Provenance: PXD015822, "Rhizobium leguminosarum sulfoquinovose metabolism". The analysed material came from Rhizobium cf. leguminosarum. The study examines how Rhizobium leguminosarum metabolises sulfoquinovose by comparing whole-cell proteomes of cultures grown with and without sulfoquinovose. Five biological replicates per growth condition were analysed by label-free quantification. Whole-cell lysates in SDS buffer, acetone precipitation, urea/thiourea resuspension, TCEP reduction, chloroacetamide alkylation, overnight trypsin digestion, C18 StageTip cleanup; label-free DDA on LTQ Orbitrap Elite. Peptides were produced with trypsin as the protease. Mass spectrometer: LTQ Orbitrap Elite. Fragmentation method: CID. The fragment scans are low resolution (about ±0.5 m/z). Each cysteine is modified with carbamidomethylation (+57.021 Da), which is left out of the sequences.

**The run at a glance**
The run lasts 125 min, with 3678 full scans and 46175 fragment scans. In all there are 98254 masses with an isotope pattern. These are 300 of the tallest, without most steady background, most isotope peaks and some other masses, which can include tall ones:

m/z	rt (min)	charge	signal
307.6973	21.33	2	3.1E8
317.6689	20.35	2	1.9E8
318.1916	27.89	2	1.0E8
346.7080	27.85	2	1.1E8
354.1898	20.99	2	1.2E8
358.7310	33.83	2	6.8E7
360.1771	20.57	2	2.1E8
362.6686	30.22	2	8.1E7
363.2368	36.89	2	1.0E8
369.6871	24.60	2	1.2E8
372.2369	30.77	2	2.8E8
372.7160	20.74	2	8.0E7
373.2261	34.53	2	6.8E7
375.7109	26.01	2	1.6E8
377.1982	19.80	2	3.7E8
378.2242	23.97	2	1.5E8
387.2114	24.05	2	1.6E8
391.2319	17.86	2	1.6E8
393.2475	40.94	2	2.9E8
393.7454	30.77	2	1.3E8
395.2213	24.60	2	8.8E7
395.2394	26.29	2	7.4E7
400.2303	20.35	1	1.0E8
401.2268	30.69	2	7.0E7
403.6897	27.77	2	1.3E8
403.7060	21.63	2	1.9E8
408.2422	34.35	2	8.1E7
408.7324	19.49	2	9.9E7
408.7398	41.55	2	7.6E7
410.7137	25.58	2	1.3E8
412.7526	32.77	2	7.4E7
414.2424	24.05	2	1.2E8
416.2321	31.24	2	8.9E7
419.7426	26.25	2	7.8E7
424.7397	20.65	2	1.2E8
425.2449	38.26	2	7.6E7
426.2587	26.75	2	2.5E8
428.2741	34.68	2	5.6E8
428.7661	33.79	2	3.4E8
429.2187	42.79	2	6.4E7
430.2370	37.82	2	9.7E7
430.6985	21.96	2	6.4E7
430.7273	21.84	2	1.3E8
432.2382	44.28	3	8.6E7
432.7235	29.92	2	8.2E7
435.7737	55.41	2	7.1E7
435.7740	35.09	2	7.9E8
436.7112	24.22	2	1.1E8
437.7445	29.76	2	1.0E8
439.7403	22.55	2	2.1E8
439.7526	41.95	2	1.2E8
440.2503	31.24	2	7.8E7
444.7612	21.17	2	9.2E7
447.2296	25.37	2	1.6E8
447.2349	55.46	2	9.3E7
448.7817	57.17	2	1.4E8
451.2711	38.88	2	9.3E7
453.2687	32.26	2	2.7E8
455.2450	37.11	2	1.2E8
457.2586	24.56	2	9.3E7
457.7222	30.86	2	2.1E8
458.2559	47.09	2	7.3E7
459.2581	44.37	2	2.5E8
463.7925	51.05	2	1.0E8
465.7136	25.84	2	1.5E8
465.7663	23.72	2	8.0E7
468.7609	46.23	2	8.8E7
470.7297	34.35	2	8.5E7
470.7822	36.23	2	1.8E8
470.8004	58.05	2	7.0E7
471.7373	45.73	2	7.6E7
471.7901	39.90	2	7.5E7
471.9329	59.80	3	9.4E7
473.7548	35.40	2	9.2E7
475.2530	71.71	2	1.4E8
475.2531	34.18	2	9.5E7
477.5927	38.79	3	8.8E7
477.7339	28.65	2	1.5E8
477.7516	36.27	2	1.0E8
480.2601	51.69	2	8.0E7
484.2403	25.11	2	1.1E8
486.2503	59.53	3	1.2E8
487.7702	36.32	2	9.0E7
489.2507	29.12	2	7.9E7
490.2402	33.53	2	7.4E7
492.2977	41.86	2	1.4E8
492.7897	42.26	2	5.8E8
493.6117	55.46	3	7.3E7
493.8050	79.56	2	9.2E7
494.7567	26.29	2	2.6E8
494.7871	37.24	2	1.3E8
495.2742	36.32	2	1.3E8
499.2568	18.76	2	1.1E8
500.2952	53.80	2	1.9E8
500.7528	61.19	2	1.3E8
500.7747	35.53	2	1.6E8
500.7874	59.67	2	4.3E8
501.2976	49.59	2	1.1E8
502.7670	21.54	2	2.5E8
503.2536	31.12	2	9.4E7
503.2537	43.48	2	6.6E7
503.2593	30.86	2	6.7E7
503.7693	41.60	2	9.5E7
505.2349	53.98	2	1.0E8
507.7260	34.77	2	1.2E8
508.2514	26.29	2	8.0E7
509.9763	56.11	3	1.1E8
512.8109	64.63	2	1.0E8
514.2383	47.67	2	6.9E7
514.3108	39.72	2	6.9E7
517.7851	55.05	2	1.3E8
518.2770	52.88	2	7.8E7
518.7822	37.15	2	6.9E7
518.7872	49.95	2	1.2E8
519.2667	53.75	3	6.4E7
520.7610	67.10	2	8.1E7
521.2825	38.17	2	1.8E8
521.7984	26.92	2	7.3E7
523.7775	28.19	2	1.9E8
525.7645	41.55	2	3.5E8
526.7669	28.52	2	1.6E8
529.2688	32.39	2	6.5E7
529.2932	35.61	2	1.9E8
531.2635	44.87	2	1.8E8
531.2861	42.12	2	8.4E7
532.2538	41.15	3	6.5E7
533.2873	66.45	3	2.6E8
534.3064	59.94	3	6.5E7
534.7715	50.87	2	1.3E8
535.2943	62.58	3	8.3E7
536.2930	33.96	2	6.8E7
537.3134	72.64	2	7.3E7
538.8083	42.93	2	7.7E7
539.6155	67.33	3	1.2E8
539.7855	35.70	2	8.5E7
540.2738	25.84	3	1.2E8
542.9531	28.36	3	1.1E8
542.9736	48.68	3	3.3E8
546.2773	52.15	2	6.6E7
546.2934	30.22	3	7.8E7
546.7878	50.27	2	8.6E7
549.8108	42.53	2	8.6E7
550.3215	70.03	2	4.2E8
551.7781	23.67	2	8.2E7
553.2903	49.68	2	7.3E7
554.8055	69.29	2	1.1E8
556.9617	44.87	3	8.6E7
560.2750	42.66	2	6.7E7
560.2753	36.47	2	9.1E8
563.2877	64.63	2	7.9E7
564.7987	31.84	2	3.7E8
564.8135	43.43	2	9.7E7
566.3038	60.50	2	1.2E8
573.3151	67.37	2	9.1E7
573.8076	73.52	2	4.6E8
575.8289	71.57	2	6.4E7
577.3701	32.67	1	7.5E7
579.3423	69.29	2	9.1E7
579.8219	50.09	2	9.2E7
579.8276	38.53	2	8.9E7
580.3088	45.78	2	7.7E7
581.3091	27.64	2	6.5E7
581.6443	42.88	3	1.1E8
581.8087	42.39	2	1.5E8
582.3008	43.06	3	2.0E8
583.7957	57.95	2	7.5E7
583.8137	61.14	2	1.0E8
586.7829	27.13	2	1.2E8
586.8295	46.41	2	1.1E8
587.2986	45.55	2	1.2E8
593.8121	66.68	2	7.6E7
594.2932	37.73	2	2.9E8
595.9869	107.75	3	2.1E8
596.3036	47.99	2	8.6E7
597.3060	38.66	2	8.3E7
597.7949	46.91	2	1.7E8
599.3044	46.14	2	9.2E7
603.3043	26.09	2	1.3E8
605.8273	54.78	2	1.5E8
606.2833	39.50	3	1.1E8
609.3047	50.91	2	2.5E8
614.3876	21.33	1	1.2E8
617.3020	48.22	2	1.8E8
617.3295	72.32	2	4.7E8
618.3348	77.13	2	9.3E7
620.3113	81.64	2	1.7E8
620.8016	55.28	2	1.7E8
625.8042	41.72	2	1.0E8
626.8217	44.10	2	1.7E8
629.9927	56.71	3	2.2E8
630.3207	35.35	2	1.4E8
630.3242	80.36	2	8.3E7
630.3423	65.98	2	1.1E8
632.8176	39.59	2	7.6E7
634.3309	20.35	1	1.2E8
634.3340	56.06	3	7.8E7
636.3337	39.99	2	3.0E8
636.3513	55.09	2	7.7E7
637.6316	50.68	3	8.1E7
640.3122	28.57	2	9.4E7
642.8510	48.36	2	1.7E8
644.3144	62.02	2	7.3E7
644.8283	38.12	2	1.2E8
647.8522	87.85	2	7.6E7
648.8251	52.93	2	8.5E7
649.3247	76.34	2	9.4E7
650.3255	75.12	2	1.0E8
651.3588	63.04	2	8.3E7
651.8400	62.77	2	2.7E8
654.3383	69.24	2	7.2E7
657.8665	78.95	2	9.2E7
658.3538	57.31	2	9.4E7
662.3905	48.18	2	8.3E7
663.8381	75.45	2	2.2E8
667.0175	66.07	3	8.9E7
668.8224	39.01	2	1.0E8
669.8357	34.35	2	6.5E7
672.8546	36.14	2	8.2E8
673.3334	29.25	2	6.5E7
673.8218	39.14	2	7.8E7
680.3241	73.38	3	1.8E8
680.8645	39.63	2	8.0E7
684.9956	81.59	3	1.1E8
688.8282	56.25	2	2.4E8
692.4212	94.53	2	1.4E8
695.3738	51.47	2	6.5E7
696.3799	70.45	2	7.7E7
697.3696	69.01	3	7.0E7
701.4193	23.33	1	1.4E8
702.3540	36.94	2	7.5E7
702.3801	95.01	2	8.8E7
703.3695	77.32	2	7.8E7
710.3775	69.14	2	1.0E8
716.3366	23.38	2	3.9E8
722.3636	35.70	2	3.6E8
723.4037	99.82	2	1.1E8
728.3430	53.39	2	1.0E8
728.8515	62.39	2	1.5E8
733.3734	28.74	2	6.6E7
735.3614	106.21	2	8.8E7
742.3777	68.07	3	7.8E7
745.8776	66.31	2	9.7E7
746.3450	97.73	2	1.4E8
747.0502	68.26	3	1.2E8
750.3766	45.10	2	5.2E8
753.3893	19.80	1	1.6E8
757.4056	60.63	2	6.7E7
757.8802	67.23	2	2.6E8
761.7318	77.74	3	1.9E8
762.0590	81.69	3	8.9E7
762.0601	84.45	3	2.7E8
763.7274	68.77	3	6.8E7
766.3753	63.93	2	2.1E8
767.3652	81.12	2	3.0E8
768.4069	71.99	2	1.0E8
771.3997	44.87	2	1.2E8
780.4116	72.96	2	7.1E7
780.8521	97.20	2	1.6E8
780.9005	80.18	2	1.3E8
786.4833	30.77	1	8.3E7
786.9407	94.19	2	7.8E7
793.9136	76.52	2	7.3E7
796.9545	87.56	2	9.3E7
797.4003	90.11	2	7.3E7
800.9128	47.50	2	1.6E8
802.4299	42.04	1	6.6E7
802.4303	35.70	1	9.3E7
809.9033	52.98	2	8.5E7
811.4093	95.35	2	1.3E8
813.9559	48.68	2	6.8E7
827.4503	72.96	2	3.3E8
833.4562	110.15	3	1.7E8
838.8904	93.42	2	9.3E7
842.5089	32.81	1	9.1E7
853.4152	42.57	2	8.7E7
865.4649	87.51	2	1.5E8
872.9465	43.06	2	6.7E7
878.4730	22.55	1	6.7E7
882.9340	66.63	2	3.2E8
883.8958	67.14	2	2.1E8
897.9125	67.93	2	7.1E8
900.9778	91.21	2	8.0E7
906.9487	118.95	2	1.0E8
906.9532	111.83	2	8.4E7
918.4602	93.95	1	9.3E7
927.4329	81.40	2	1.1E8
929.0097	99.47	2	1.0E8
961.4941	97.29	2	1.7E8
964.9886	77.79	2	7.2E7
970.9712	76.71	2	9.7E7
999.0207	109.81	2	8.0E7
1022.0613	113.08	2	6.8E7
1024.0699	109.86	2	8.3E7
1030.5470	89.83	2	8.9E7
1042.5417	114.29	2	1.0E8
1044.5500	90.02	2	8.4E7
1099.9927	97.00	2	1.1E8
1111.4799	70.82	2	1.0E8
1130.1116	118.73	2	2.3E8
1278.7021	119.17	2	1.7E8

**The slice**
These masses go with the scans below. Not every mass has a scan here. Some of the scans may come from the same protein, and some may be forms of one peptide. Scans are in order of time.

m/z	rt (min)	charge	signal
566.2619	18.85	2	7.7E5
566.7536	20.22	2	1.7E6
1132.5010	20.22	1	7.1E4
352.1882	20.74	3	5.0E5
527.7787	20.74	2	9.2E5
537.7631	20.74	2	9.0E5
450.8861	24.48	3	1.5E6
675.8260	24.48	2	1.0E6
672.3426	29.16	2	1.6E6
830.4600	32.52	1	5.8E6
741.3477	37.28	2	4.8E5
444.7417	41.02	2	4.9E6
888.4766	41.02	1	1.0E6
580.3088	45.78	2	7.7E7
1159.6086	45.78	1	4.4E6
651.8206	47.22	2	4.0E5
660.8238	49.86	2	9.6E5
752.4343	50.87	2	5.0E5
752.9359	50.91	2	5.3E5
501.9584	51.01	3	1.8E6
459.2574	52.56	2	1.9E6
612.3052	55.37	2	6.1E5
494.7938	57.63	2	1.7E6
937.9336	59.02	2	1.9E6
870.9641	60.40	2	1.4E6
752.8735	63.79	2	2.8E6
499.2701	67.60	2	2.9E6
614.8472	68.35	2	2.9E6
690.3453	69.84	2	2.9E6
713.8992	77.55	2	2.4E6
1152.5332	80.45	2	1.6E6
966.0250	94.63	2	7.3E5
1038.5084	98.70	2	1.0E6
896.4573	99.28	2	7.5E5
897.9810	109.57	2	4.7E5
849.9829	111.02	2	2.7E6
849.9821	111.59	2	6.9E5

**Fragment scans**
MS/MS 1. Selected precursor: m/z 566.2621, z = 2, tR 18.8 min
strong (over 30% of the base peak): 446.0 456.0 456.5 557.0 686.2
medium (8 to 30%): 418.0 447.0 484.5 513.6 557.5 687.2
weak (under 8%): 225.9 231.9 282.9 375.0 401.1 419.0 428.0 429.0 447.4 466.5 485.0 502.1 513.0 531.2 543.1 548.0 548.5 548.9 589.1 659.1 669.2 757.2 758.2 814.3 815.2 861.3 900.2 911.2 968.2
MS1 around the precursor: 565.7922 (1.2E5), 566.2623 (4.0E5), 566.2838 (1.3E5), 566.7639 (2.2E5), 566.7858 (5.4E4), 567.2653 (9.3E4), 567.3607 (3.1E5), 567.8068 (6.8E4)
Top hit: YGPGAPGNGEGR
Reliability: 99%
Interpreted peaks:
ion	m/z
y4	418.0
y6 +GN	589.1
y7 +P	686.2
y8 +A	757.2
y9 +G	814.3
y10 2+ +P	456.0
y11 +G	968.2
y11 2+	484.5
b4	375.0
b5 +A	446.0
b6 +P	543.1
b10	900.2
y4-NH3	401.1
b5-H2O	428.0
p-H2O 2+	557.0
y4 iso1	419.0
b5-H2O iso1	429.0
b5 iso1	447.0
y7 iso1	687.2
y8 iso1	758.2
y9 iso1	815.2

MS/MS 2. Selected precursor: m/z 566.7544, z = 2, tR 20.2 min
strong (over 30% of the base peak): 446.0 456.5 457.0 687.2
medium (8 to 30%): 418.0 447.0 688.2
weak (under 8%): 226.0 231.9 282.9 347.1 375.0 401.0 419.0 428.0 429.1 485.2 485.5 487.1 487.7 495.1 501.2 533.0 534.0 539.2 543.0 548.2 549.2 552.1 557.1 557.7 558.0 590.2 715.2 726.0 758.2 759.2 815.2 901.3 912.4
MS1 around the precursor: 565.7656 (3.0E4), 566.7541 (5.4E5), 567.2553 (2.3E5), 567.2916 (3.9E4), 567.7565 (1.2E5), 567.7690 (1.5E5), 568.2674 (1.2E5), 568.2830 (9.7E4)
Against scan 1, this peptide measures about 0.98 Da heavier. Recurring here: that scan's b4, b5, b6 and y4.
Top hit: YGPGAPGN(+0.98)GEGR
Reliability: 98%
Interpreted peaks:
ion	m/z
y4	418.0
y5 +N(+0.98)	533.0
y6 +G	590.2
y7 +P	687.2
y8 +A	758.2
y9 +G	815.2
y10 2+ +P	456.5
y11 2+ +G	485.2
b4	375.0
b5 +A	446.0
b6 +P	543.0
b8 +GN(+0.98)	715.2
y4-NH3	401.0
b5-H2O	428.0
p-H2O 2+	557.7
y4 iso1	419.0
b5-H2O iso1	429.1
b5 iso1	447.0
y7 iso1	688.2
y8 iso1	759.2

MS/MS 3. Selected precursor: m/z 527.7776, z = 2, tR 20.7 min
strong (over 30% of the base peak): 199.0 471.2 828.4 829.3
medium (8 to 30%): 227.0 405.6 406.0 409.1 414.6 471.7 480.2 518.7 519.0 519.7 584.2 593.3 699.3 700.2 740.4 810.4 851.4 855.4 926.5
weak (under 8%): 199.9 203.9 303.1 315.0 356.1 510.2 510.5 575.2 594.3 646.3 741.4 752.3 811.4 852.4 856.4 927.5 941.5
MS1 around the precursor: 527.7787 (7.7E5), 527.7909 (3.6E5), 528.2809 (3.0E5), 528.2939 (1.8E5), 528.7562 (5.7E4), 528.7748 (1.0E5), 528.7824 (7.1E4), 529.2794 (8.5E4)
Top hit: LLEDGSHVGK
Reliability: 99%
Interpreted peaks:
ion	m/z
y3 +VGK	303.1
y6 +GSH	584.2
y7 +D	699.3
y8 +E	828.4
y8 2+	414.6
y9 +L	941.5
b3 +LLE	356.1
b4 +D	471.2
b7 +GSH	752.3
b8 +V	851.4
y8-H2O	810.4
a2	199.0
p-H2O 2+	518.7
y7 iso1	700.2
y8 iso1	829.3
b8 iso1	852.4

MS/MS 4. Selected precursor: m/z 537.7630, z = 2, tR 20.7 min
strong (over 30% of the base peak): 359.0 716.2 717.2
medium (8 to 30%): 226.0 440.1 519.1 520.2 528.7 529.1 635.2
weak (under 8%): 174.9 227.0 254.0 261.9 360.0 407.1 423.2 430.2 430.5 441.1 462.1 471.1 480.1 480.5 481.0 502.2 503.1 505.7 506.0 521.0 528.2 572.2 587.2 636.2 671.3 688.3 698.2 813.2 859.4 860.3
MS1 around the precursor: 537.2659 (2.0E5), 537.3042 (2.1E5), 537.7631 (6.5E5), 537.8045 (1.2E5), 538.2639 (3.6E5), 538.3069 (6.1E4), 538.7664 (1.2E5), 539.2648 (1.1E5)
Top hit: RPADFEPKD
Reliability: 99%
Interpreted peaks:
ion	m/z
y2 +KD	261.9
y3 +P	359.0
y5 +FE	635.2
b2 +RP	254.0
b4 +AD	440.1
b5 +F	587.2
b6 +E	716.2
b7 +P	813.2
y4-NH3	471.1
b6-H2O	698.2
a2	226.0
p-H2O 2+	528.7
y3 iso1	360.0
b4 iso1	441.1
y5 iso1	636.2
b6 iso1	717.2

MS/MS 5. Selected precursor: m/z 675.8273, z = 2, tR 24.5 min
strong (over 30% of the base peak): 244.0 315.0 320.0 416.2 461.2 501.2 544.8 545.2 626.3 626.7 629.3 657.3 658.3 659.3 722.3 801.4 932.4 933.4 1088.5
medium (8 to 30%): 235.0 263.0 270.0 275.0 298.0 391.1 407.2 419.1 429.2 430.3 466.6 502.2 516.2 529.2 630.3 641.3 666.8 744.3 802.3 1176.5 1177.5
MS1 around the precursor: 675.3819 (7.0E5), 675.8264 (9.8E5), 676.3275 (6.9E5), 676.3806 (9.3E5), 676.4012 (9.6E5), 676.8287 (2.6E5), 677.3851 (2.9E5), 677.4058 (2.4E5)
Top hit: VYGVMGDKPNDR
Reliability: 99%
Interpreted peaks:
ion	m/z
y4	501.2
y5 +K	629.3
y6 +D	744.3
y7 +G	801.4
y8 +M	932.4
y8 2+	466.6
y9 2+ +V	516.2
y10 +G	1088.5
y10 2+	544.8
y11 2+ +Y	626.3
b2 +VY	263.0
b3 +G	320.0
b4 +V	419.1
b7 +MGD	722.3
b11	1176.5
a2	235.0
a4	391.1
p-H2O 2+	666.8
y4 iso1	502.2
y5 iso1	630.3
y7 iso1	802.3
y8 iso1	933.4
b11 iso1	1177.5

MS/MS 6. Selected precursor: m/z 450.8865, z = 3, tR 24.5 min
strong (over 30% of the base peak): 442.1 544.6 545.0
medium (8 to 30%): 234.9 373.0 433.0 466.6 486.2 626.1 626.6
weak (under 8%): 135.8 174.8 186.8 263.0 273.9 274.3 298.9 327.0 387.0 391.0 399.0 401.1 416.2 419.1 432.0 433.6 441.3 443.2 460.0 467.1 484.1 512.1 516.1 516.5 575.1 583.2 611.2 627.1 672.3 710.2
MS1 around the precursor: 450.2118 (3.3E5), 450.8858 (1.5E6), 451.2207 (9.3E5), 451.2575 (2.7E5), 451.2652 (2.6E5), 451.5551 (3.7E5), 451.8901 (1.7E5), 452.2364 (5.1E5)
The same neutral mass as scan 5, at another charge and at about the same time. The peaks in common include scan 5's b2, b4, y8 2+, y9 2+, y10 2+ and y11 2+.
Top hit: VYGVMGDKPNDR
Reliability: 99%
Interpreted peaks:
ion	m/z
y1 +R	174.8
y6 2+	373.0
y8 2+ +MG	466.6
y9 2+ +V	516.1
y10 2+ +G	544.6
y11 2+ +Y	626.1
b2 +VY	263.0
b4 +GV	419.1
y5-H2O	611.2
a2	234.9
immonium Y	135.8

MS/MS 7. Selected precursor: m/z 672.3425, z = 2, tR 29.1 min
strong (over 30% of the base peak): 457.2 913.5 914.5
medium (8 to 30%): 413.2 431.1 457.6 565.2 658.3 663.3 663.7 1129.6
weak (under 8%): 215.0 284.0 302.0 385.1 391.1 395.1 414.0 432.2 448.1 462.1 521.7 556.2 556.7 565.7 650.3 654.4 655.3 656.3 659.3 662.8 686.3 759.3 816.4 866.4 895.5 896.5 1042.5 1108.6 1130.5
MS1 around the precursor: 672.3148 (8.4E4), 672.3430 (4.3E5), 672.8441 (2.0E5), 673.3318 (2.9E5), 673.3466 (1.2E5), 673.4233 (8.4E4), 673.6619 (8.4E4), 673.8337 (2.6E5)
Top hit: TLSEPGTPVASER
Reliability: 99%
Interpreted peaks:
ion	m/z
y3 +SER	391.1
y4 +A	462.1
y6 +PV	658.3
y7 +T	759.3
y8 +G	816.4
y9 +P	913.5
y9 2+	457.2
y10 +E	1042.5
y10 2+	521.7
y11 +S	1129.6
y11 2+	565.2
b3 +TLS	302.0
b4 +E	431.1
b7 +PGT	686.3
y9-H2O	895.5
b4-H2O	413.2
p-H2O 2+	663.3
b4-H2O iso1	414.0
b4 iso1	432.2
y6 iso1	659.3
y9 iso1	914.5
y11 iso1	1130.5

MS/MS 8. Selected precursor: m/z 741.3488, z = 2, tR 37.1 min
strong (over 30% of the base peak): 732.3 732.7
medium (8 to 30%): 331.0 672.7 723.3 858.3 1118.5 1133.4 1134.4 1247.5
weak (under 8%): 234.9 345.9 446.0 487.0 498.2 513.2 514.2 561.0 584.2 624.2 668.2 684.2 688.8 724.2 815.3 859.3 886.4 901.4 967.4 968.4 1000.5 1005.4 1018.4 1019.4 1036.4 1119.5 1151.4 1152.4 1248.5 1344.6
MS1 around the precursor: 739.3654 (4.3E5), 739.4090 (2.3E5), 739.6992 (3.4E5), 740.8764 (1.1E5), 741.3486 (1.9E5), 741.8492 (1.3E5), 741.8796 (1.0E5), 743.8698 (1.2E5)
Top hit: HPELFPAEDDPSK
Reliability: 99%
Interpreted peaks:
ion	m/z
y3 +PSK	331.0
y4 +D	446.0
y5 +D	561.0
y8 +PAE	858.3
y9 +F	1005.4
y10 +L	1118.5
y11 +E	1247.5
y12 +P	1344.6
y12 2+	672.7
b2 +HP	234.9
b5 +ELF	624.2
b9	1036.4
b10 +D	1151.4
b9-H2O	1018.4
b10-H2O	1133.4
p-H2O 2+	732.3
y8 iso1	859.3
y10 iso1	1119.5
b10-H2O iso1	1134.4
b10 iso1	1152.4

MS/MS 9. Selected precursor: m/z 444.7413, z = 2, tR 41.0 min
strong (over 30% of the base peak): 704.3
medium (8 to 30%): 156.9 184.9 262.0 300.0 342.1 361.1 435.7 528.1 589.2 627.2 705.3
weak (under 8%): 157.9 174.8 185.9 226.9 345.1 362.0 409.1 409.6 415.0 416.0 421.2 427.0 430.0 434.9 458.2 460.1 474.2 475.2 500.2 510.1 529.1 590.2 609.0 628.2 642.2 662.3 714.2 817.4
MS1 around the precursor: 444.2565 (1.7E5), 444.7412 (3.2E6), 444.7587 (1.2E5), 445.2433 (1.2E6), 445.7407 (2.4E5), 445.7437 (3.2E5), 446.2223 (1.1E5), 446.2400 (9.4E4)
Top hit: ALDDLVSR
Reliability: 99%
Interpreted peaks:
ion	m/z
y1 +R	174.8
y2 +S	262.0
y3 +V	361.1
y4 +L	474.2
y5 +D	589.2
y6 +D	704.3
y7 2+ +L	409.1
b2 +AL	184.9
b3 +D	300.0
b4 +D	415.0
b5 +L	528.1
b6 +V	627.2
b7 +S	714.2
b5-H2O	510.1
a5	500.2
a2 or y1-H2O	156.9
p-H2O 2+	435.7
y3 iso1	362.0
b4 iso1	416.0
y4 iso1	475.2
b5 iso1	529.1
y5 iso1	590.2
b6 iso1	628.2
y6 iso1	705.3

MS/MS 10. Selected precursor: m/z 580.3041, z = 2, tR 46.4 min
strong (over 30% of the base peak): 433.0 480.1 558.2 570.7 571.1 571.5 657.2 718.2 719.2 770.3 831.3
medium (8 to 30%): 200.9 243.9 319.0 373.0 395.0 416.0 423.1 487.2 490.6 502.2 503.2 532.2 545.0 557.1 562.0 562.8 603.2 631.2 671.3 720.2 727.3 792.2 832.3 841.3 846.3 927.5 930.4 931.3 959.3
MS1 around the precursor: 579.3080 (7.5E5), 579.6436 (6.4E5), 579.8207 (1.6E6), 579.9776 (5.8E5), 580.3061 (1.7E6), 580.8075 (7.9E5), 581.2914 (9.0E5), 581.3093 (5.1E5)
Top hit: SLLDQAVNSGR
Reliability: 98%
Interpreted peaks:
ion	m/z
y3 +SGR	319.0
y4 +N	433.0
y5 +V	532.2
y6 +A	603.2
y8 +DQ	846.3
y9 +L	959.3
y9 2+	480.1
b2 +SL	200.9
b5 +LDQ	557.1
b7 +AV	727.3
b8 +N	841.3
y4-NH3	416.0
p-H2O 2+	571.1

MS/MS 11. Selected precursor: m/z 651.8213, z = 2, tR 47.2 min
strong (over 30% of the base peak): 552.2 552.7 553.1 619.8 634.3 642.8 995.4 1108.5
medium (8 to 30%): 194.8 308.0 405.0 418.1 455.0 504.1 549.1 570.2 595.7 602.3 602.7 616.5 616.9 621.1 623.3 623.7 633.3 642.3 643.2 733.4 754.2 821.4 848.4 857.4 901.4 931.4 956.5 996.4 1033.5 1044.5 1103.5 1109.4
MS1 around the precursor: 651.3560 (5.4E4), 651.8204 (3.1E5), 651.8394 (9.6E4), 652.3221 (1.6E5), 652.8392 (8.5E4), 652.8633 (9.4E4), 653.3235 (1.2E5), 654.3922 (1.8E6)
Top hit: GHIM(+15.99)DSVEASLK
Reliability: 98%
Interpreted peaks:
ion	m/z
y4	418.1
y7 +SVE	733.4
y8 +D	848.4
y9 +M(+15.99)	995.4
y10 +I	1108.5
y11 2+ +H	623.3
b3 +GHI	308.0
b4 +M(+15.99)	455.0
b5 +D	570.2
b9	956.5
b5-H2O	552.2
p-H2O 2+	642.8
y9 iso1	996.4
y10 iso1	1109.4

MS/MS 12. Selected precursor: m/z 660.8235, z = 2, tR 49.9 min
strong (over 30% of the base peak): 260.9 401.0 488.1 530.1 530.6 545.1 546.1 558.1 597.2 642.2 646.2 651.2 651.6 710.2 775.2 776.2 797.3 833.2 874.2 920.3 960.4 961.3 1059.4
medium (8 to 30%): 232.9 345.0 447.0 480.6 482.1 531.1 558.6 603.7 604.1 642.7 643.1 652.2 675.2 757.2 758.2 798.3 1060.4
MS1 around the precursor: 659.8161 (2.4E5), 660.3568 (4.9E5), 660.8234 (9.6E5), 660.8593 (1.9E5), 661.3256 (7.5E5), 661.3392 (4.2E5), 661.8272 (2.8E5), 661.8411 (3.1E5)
Top hit: GFELVETGSPER
Reliability: 99%
Interpreted peaks:
ion	m/z
y3 +PER	401.0
y4 +S	488.1
y5 +G	545.1
y6 +T	646.2
y7 +E	775.2
y8 +V	874.2
y10 2+ +EL	558.6
b4	447.0
b6 +VE	675.2
b8 +TG	833.2
b9 +S	920.3
y7-H2O	757.2
b7-H2O or y7-NH3	758.2
p-H2O 2+	651.6

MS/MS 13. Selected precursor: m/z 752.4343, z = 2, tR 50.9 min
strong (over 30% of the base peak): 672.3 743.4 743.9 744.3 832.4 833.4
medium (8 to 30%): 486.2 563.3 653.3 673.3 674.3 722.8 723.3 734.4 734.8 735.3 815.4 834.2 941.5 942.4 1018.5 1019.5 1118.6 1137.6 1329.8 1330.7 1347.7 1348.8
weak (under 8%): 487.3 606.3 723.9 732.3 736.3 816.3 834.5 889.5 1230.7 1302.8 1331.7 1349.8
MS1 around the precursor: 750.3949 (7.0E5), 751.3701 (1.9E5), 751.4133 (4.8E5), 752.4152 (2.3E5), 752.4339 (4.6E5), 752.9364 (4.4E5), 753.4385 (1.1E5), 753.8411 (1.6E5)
Top hit: RPLPVPGDGEVLVR
Reliability: 99%
Interpreted peaks:
ion	m/z
y4	486.2
y6 +GE	672.3
y9 +PGD	941.5
y11 +PV	1137.6
y13 +PL	1347.7
b5	563.3
b8 +PGD	832.4
b9 +G	889.5
b10 +E	1018.5
b12 +VL	1230.7
b13 +V	1329.8
b8-NH3	815.4
p-H2O 2+	743.4
p-NH3 2+	744.3
y4 iso1	487.3
y6 iso1	673.3
b8-NH3 iso1	816.3
b8 iso1	833.4
y9 iso1	942.4
b10 iso1	1019.5
b13 iso1	1330.7
y13 iso1	1348.8

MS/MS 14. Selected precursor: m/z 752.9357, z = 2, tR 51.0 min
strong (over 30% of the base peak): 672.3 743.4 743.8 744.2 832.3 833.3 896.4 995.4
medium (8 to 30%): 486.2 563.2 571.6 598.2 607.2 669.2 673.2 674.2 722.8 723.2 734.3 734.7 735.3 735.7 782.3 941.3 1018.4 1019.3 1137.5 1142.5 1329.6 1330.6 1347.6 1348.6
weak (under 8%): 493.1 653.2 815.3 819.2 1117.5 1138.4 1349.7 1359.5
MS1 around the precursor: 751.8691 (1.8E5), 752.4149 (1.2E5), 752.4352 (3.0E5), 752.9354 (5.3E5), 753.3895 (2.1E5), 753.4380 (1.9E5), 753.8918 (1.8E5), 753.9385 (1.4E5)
Top hit: RPLPVPGDGEVLVR via the M+1 peak
Reliability: 99%
Interpreted peaks:
ion	m/z
y4	486.2
y6 +GE	672.3
y9 +PGD	941.3
y11 +PV	1137.5
y13 +PL	1347.6
b5	563.2
b8 +PGD	832.3
b10 +GE	1018.4
b11 +V	1117.5
b13 +LV	1329.6
y5-NH3	598.2
b8-NH3	815.3
p-H2O 2+	743.4
p-NH3 2+	744.2
y6 iso1	673.2
b8 iso1	833.3
b10 iso1	1019.3
y11 iso1	1138.4
y13 iso1	1348.6

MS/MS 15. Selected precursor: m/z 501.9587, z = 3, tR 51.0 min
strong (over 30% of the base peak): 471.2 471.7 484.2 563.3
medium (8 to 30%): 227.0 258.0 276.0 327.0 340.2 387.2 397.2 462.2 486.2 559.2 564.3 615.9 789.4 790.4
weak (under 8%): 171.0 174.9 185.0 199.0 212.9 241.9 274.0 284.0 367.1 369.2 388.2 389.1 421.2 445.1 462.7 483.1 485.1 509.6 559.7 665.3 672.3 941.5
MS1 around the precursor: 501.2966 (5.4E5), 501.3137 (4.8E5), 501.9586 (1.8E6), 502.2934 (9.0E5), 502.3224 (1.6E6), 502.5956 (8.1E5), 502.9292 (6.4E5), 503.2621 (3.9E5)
The same neutral mass as scan 13, in a different charge state and at about the same time. Shared peaks include that scan's b5, y4, y6 and y9.
Top hit: RPLPVPGDGEVLVR
Reliability: 99%
Interpreted peaks:
ion	m/z
y1 +R	174.9
y2 +V	274.0
y3 +L	387.2
y4 +V	486.2
y6 +GE	672.3
y9 +PGD	941.5
y9 2+	471.2
b3 +RPL	367.1
b5 +PV	563.3
b9 2+	445.1
b10 2+ +E	509.6
b11 2+ +V	559.2
b12 2+ +L	615.9
y3-H2O	369.2
y9-H2O 2+	462.2
b5 iso1	564.3

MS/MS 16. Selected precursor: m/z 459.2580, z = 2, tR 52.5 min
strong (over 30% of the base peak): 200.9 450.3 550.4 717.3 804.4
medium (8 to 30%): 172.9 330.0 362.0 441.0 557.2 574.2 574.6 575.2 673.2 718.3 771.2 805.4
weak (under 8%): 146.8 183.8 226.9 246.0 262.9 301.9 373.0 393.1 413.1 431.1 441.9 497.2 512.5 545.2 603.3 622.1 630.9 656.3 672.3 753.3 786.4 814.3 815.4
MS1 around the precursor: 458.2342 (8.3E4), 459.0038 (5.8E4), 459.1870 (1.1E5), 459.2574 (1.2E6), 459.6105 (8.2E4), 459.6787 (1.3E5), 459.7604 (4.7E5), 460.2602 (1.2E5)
Top hit: LSGDWLVK
Reliability: 65%
Interpreted peaks:
ion	m/z
y2 +VK	246.0
y4 +WL	545.2
y6 +GD	717.3
y7 +S	804.4
b2 +LS	200.9
b4 +GD	373.0
b6 +WL	672.3
b7 +V	771.2
y7-H2O	786.4
b7-H2O	753.3
a2	172.9
p-H2O 2+	450.3
y6 iso1	718.3
y7 iso1	805.4

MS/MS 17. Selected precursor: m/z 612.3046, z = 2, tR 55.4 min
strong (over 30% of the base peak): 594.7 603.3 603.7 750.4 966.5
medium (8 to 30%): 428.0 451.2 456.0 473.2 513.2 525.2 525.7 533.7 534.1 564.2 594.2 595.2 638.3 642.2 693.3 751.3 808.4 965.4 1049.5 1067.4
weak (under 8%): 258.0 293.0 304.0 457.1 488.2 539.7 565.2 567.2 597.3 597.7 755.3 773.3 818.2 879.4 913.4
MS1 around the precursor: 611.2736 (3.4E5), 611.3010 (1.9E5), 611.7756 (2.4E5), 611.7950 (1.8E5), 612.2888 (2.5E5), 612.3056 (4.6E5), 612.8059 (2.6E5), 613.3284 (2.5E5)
Top hit: WASAGIAASFDK
Reliability: 90%
Interpreted peaks:
ion	m/z
y5	567.2
y6 +A	638.3
y7 +I	751.3
y8 +G	808.4
y9 +A	879.4
y10 +S	966.5
b2 +WA	258.0
b5 +SAG	473.2
a11	1049.5
p-H2O 2+	603.3

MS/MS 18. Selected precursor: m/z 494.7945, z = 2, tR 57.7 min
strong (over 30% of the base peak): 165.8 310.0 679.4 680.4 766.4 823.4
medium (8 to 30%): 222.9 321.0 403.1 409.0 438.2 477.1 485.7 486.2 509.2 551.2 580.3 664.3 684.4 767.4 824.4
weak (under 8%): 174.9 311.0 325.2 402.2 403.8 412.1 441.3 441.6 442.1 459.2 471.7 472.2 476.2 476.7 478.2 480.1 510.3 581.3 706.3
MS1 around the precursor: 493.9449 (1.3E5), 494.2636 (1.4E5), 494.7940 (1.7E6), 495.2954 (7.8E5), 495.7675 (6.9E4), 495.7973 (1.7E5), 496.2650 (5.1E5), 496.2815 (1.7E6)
Top hit: none found

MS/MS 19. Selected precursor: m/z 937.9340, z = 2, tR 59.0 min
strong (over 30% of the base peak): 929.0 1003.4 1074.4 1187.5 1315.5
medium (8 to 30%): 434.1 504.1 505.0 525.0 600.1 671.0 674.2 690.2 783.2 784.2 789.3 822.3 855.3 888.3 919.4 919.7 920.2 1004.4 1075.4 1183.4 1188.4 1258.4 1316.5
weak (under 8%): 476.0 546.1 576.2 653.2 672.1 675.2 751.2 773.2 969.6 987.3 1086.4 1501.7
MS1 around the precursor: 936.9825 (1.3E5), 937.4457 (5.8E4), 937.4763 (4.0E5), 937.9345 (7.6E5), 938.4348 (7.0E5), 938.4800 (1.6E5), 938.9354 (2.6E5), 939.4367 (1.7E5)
Top hit: QGSTWGAIADVDQNAADR
Reliability: 99%
Interpreted peaks:
ion	m/z
y5	546.1
y6 +Q	674.2
y7 +D	789.3
y8 +V	888.3
y9 +D	1003.4
y10 +A	1074.4
y11 +I	1187.5
y12 +A	1258.4
y13 +G	1315.5
y14 +W	1501.7
y14 2+	751.2
b10	987.3
b11 +V	1086.4
b6-NH3	600.1
b7-NH3	671.0
b8-H2O	783.2
b8-NH3	784.2
b9-NH3	855.3
b12-H2O	1183.4
a8	773.2
p-H2O 2+	929.0
b7-NH3 iso1	672.1
y6 iso1	675.2
y9 iso1	1004.4
y10 iso1	1075.4
y11 iso1	1188.4
y13 iso1	1316.5

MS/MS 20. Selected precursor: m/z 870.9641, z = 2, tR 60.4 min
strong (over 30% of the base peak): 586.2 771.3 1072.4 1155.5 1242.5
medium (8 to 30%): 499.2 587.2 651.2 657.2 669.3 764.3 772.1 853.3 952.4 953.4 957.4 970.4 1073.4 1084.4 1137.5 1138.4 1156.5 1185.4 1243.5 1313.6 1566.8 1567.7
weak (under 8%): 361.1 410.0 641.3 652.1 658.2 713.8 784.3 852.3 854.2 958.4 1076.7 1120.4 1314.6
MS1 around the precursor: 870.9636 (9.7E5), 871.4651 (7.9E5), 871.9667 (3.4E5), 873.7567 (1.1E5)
Top hit: NVTLAGIDSVNAPQSVR
Reliability: 99%
Interpreted peaks:
ion	m/z
y3 +SVR	361.1
y5 +PQ	586.2
y6 +A	657.2
y7 +N	771.3
y9 +SV	957.4
y10 +D	1072.4
y11 +I	1185.4
y12 +G	1242.5
y13 +A	1313.6
y14 2+ +L	713.8
y15 2+ +T	764.3
b5	499.2
b7 +GI	669.3
b8 +D	784.3
b10 +SV	970.4
b11 +N	1084.4
b12 +A	1155.5
b16	1566.8
y8-H2O	852.3
b4-H2O	410.0
b7-H2O	651.2
b10-H2O	952.4
b12-H2O	1137.5
b12-NH3	1138.4
a7	641.3
b9-H2O or y8-NH3	853.3
y5 iso1	587.2
y6 iso1	658.2
y7 iso1	772.1
y9 iso1	958.4
y10 iso1	1073.4
b12 iso1	1156.5
y12 iso1	1243.5
y13 iso1	1314.6
b16 iso1	1567.7

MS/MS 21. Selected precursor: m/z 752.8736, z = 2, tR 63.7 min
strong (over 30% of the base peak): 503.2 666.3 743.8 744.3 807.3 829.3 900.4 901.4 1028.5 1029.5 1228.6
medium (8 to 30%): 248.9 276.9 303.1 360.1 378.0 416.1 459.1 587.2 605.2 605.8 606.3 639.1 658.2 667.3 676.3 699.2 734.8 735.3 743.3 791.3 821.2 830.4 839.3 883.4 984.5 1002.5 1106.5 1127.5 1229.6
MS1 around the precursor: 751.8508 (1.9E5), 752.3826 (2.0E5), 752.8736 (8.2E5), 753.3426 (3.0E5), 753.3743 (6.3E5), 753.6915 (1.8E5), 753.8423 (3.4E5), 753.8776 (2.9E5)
Top hit: FETVQAYYSIAGR
Reliability: 99%
Interpreted peaks:
ion	m/z
y3 +AGR	303.1
y4 +I	416.1
y5 +S	503.2
y6 +Y	666.3
y7 +Y	829.3
y8 +A	900.4
y9 +Q	1028.5
y10 +V	1127.5
y11 +T	1228.6
b2 +FE	276.9
b3 +T	378.0
b5 +VQ	605.2
b6 +A	676.3
b7 +Y	839.3
b8 +Y	1002.5
y8-NH3	883.4
y11-H2O 2+	605.8
b3-H2O	360.1
b4-H2O	459.1
b5-H2O	587.2
b6-H2O	658.2
b7-H2O	821.2
b8-H2O	984.5
a2	248.9
p-H2O 2+	743.8
y6 iso1	667.3
y7 iso1	830.4
y8 iso1	901.4
y9 iso1	1029.5
y11 iso1	1229.6

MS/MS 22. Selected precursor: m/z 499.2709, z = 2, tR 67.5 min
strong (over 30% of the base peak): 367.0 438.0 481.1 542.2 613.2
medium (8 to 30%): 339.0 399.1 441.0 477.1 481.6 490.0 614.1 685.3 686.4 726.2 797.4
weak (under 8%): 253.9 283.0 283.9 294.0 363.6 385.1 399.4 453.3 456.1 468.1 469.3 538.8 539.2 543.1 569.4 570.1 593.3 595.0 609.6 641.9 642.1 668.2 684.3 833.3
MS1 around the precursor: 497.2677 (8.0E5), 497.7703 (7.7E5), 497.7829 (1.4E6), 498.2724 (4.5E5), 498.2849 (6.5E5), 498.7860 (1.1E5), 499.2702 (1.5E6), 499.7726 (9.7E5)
Top hit: no peptide assigned

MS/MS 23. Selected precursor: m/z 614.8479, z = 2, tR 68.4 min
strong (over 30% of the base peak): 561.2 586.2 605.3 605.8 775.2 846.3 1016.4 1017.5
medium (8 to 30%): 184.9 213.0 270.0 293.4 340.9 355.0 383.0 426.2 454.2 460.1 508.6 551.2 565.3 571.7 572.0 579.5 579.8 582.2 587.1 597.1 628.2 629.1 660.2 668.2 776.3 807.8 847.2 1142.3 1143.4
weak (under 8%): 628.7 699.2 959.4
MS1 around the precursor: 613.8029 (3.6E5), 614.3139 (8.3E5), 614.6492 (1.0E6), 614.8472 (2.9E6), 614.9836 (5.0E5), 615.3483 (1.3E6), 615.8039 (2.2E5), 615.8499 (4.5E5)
Top hit: VIGLADVTDVAR
Reliability: 99%
Interpreted peaks:
ion	m/z
y4	460.1
y5 +T	561.2
y6 +V	660.2
y7 +D	775.2
y8 +A	846.3
y9 +L	959.4
y10 +G	1016.4
y10 2+	508.6
y11 2+ +I	565.3
b2 +VI	213.0
b3 +G	270.0
b4 +L	383.0
b5 +A	454.2
b7 +DV	668.2
b6-H2O	551.2
a2	184.9
a4	355.0
a5	426.2
p-H2O 2+	605.8
y7 iso1	776.3
y8 iso1	847.2
y10 iso1	1017.5

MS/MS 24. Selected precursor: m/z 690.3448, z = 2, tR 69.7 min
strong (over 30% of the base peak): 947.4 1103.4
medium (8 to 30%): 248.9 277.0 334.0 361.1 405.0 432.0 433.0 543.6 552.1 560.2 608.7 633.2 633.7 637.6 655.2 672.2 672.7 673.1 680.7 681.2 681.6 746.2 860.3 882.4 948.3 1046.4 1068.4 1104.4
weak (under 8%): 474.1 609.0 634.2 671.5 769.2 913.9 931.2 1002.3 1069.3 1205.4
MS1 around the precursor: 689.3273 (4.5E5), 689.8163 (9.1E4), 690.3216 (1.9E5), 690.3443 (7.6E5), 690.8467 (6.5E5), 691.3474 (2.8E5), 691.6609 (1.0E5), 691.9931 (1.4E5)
Top hit: YIGVSNWQAWR
Reliability: 99%
Interpreted peaks:
ion	m/z
y2 +WR	361.1
y3 +A	432.0
y4 +Q	560.2
y5 +W	746.2
y6 +N	860.3
y7 +S	947.4
y7 2+	474.1
y8 +V	1046.4
y9 +G	1103.4
y9 2+	552.1
y10 2+ +I	608.7
b2 +YI	277.0
b3 +G	334.0
b6 +VSN	634.2
b10	1205.4
b8-NH3	931.2
b9-NH3	1002.3
a2	248.9
a4	405.0
p-H2O 2+	681.2
y9 iso1	1104.4

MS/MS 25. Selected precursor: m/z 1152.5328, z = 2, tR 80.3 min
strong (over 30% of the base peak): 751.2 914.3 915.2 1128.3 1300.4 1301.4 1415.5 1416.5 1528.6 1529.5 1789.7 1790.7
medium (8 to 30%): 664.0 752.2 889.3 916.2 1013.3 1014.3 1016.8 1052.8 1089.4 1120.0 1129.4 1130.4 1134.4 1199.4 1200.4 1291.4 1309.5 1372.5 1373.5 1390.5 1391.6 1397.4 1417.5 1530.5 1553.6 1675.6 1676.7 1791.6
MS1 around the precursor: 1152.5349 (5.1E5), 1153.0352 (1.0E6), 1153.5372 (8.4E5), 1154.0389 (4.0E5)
Top hit: SLASGVNFIDTADVYSSGESER
Reliability: 99%
Interpreted peaks:
ion	m/z
y6	664.0
y7 +S	751.2
y8 +Y	914.3
y9 +V	1013.3
y10 +D	1128.3
y11 +A	1199.4
y12 +T	1300.4
y13 +D	1415.5
y14 +I	1528.6
y15 +F	1675.6
y16 +N	1789.7
y19 2+ +SGV	1016.8
b9	889.3
b13	1291.4
b14 +V	1390.5
b15 +Y	1553.6
y13-H2O	1397.4
b14-H2O	1372.5
y7 iso1	752.2
y8 iso1	915.2
y9 iso1	1014.3
y10 iso1	1129.4
y11 iso1	1200.4
y12 iso1	1301.4
b14 iso1	1391.6
y13 iso1	1416.5
y14 iso1	1529.5
y15 iso1	1676.7
y16 iso1	1790.7

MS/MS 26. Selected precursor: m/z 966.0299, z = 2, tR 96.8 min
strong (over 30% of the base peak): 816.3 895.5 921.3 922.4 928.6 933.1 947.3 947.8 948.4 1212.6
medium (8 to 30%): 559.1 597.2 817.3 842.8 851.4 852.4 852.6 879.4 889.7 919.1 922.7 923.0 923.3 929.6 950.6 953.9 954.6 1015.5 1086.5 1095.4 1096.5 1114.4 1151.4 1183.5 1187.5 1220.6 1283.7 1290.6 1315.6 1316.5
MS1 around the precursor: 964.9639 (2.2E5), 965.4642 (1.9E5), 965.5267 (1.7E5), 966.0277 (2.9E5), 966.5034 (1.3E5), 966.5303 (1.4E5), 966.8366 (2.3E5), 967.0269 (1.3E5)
Top hit: not identified

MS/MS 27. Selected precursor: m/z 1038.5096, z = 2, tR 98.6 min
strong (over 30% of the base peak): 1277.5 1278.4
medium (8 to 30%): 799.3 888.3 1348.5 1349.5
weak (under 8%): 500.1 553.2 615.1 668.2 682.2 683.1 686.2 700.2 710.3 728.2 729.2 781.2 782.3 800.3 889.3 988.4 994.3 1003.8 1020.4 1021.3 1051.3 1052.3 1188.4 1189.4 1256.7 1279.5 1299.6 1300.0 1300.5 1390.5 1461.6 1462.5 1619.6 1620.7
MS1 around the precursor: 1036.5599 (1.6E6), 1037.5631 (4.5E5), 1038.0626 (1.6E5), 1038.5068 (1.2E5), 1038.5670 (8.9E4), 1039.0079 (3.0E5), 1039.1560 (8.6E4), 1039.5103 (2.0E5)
Top hit: LDEVSALAPEYPGWMLER
Reliability: 90%
Interpreted peaks:
ion	m/z
y7	888.3
y8 +Y	1051.3
y10 +PE	1277.5
y11 +A	1348.5
y12 +L	1461.6
y14 +SA	1619.6
b6	615.1
b7 +L	728.2
b8 +A	799.3
b11 +PEY	1188.4
b7-H2O	710.3
b8-H2O	781.2
a7	700.2
b7 iso1	729.2
b8 iso1	800.3
y7 iso1	889.3
y8 iso1	1052.3
b11 iso1	1189.4
y10 iso1	1278.4
y11 iso1	1349.5
y12 iso1	1462.5
y14 iso1	1620.7

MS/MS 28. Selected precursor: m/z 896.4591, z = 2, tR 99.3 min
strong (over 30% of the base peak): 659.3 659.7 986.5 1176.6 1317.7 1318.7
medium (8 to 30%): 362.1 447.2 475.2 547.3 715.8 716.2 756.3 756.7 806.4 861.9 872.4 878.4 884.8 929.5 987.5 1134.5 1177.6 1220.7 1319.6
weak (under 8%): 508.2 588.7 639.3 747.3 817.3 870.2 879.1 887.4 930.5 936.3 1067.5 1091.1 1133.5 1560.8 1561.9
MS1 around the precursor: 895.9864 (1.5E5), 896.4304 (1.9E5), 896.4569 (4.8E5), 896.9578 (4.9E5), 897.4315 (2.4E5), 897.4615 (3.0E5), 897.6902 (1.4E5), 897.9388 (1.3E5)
Top hit: FVDLPSFGGPEVMAIGR
Reliability: 99%
Interpreted peaks:
ion	m/z
y5	547.3
y8 +PEV	872.4
y9 +G	929.5
y10 +G	986.5
y11 +F	1133.5
y12 +S	1220.7
y13 +P	1317.7
y13 2+	659.7
y14 2+ +L	715.8
b3 +FVD	362.1
b4 +L	475.2
b6 +PS	659.3
b7 +F	806.4
b15	1560.8
a4	447.2
p-H2O 2+	887.4
y9 iso1	930.5
y10 iso1	987.5
y13 iso1	1318.7
b15 iso1	1561.9

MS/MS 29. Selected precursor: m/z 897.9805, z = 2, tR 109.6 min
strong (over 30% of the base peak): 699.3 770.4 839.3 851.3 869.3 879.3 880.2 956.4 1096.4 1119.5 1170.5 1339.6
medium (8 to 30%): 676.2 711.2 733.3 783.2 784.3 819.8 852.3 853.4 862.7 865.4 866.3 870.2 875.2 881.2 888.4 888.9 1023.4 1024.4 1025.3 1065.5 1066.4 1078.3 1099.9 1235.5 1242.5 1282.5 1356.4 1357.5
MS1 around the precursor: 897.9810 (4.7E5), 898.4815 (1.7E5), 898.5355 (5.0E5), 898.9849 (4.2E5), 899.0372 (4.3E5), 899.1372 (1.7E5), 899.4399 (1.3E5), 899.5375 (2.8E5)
Top hit: VGWLGYYWAPTAILGK
Reliability: 90%
Interpreted peaks:
ion	m/z
y7	699.3
y8 +A	770.4
y9 +W	956.4
y10 +Y	1119.5
y11 +Y	1282.5
y12 +G	1339.6
y14 2+ +WL	819.8
b6	676.2
b7 +Y	839.3
b8 +W	1025.3
b9 +A	1096.4
b9-H2O	1078.3
p-H2O 2+	888.9

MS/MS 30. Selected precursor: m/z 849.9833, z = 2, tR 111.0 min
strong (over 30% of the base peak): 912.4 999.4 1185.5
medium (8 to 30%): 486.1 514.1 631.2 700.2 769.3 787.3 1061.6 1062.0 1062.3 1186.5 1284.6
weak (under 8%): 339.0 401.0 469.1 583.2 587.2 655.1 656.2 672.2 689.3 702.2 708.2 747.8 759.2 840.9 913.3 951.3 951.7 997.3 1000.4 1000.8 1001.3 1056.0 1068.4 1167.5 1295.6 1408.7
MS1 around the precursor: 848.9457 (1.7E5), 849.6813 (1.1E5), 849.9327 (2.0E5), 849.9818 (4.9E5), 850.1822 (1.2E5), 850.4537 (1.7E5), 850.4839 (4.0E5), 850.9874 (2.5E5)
Top hit: LGLMVWSPLAGGLLSGK
Reliability: 99%
Interpreted peaks:
ion	m/z
y7	631.2
y8 +A	702.2
y10 +PL	912.4
y11 +S	999.4
y12 +W	1185.5
y13 +V	1284.6
y14 2+ +M	708.2
b5	514.1
b6 +W	700.2
b7 +S	787.3
b9 +PL	997.3
b10 +A	1068.4
b13 +GGL	1295.6
b14 +L	1408.7
y12-H2O	1167.5
b7-H2O	769.3
a5	486.1
a6	672.2
a7	759.2
p-H2O 2+	840.9
y10 iso1	913.3
y11 iso1	1000.4
y12 iso1	1186.5

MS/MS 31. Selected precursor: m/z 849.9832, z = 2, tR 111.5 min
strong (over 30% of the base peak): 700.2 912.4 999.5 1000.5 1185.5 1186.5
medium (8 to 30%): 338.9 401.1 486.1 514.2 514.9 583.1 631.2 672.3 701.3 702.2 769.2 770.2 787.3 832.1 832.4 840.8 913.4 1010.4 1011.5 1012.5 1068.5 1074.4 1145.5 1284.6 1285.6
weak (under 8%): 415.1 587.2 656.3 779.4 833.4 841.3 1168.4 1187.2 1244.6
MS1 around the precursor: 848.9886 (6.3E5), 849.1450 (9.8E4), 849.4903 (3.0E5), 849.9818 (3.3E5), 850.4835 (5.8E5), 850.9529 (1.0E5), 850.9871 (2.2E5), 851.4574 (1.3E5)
The same precursor as scan 30. Shared peaks include that scan's b6, b7, b10, y7, y10, y11, y12 and y13.
Top hit: LGLMVWSPLAGGLLSGK
Reliability: 90%
Interpreted peaks:
ion	m/z
y7	631.2
y10 +PLA	912.4
y11 +S	999.5
y12 +W	1185.5
y13 +V	1284.6
b4	415.1
b5 +V	514.2
b6 +W	700.2
b7 +S	787.3
b10 +PLA	1068.5
y12-NH3	1168.4
b7-H2O	769.2
a5	486.1
a6	672.3
p-H2O 2+	840.8
b6 iso1	701.3
y10 iso1	913.4
y11 iso1	1000.5
y12 iso1	1186.5
y13 iso1	1285.6

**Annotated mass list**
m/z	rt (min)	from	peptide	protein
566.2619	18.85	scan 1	YGPGAPGNGEGR	Aldo/keto reductase (A0A7Y2RBP8)
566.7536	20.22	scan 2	YGPGAPGN(+0.98)GEGR	Aldo/keto reductase (A0A7Y2RBP8)
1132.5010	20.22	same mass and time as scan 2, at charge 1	YGPGAPGN(+0.98)GEGR	Aldo/keto reductase (A0A7Y2RBP8)
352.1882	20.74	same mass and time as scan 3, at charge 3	LLEDGSHVGK	Zinc-binding dehydrogenase (A0A6P0BBJ9)
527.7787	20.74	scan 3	LLEDGSHVGK	Zinc-binding dehydrogenase (A0A6P0BBJ9)
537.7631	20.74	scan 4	RPADFEPKD	Aldo/keto reductase (A0A7Y2RBP8)
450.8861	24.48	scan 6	VYGVMGDKPNDR	Aldo/keto reductase (A0A7Y2RBP8)
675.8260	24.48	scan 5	VYGVMGDKPNDR	Aldo/keto reductase (A0A7Y2RBP8)
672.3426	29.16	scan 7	TLSEPGTPVASER	Oxidoreductase (A0A7Y2W6L1)
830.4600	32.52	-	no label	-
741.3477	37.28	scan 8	HPELFPAEDDPSK	ABC transporter substrate-binding protein (A0A4Q1TZD7)
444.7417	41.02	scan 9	ALDDLVSR	Aldo/keto reductase (A0A7Y2RBP8)
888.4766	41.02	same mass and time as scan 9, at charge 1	ALDDLVSR	Aldo/keto reductase (A0A7Y2RBP8)
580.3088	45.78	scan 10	SLLDQAVNSGR	ABC transporter substrate-binding protein (A0A4Q1TZD7)
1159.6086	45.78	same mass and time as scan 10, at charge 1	SLLDQAVNSGR	ABC transporter substrate-binding protein (A0A4Q1TZD7)
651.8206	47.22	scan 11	GHIM(+15.99)DSVEASLK	Aldo/keto reductase (A0A7Y2RBP8)
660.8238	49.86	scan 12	GFELVETGSPER	ABC transporter substrate-binding protein (A0A4Q1TZD7)
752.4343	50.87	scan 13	RPLPVPGDGEVLVR	Zinc-binding dehydrogenase (A0A6P0BBJ9)
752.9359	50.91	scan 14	RPLPVPGDGEVLVR via the M+1 peak	Zinc-binding dehydrogenase (A0A6P0BBJ9)
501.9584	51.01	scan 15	RPLPVPGDGEVLVR	Zinc-binding dehydrogenase (A0A6P0BBJ9)
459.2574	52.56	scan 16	LSGDWLVK (uncertain)	Oxidoreductase (A0A7Y2W6L1), if the peptide is right
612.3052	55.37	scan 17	WASAGIAASFDK	ABC transporter substrate-binding protein (A0A4Q1TZD7)
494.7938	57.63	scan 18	no label	-
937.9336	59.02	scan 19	QGSTWGAIADVDQNAADR	Aldo/keto reductase (A0A7Y2RBP8)
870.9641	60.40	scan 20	NVTLAGIDSVNAPQSVR	Oxidoreductase (A0A7Y2W6L1)
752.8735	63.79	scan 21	FETVQAYYSIAGR	Aldo/keto reductase (A0A7Y2RBP8)
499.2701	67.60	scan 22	no label	-
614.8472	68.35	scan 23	VIGLADVTDVAR	Oxidoreductase (A0A7Y2W6L1)
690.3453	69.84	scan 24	YIGVSNWQAWR	Aldo/keto reductase (A0A7Y2RBP8)
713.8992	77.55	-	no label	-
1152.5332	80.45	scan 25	SLASGVNFIDTADVYSSGESER	Aldo/keto reductase (A0A7Y2RBP8)
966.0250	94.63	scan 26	no label	-
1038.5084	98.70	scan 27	LDEVSALAPEYPGWMLER	Aldo/keto reductase (A0A7Y2RBP8)
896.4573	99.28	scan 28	FVDLPSFGGPEVMAIGR	Zinc-binding dehydrogenase (A0A6P0BBJ9)
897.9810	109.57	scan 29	VGWLGYYWAPTAILGK	a variant or close relative of ABC transporter substrate-binding protein (A0A4Q1TZD7)
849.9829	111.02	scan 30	LGLMVWSPLAGGLLSGK	Aldo/keto reductase (A0A7Y2RBP8)
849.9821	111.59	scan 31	LGLMVWSPLAGGLLSGK	Aldo/keto reductase (A0A7Y2RBP8)

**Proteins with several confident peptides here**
- Scans 1, 2, 4, 5, 6, 9, 11, 19, 21, 24, 25, 27, 30 and 31: 11 peptides of Aldo/keto reductase (HLI17_32090, A0A7Y2RBP8, Rhizobium laguerreae). These scans cover residues 28-45, 50-71, 93-104, 109-120, 147-154, 159-169, 185-197, 212-240, 318-335 and 341-349 of its 349 residues.
- Scans 3, 13, 14, 15 and 28: 3 peptides of Zinc-binding dehydrogenase (GR204_25650, A0A6P0BBJ9, Rhizobium leguminosarum). These scans cover residues 9-39 and 317-326 of its 331 residues.
- Scans 7, 20 and 23: 3 peptides of Oxidoreductase (HLI17_18725, A0A7Y2W6L1, Rhizobium laguerreae). These scans cover residues 202-214, 262-278 and 300-311 of its 328 residues. Scan 16 may belong here too.
- Scans 8, 10, 12, 17 and 29: 5 peptides of ABC transporter substrate-binding protein (B5P46_20360, A0A4Q1TZD7, Rhizobium leguminosarum) or of its close relatives.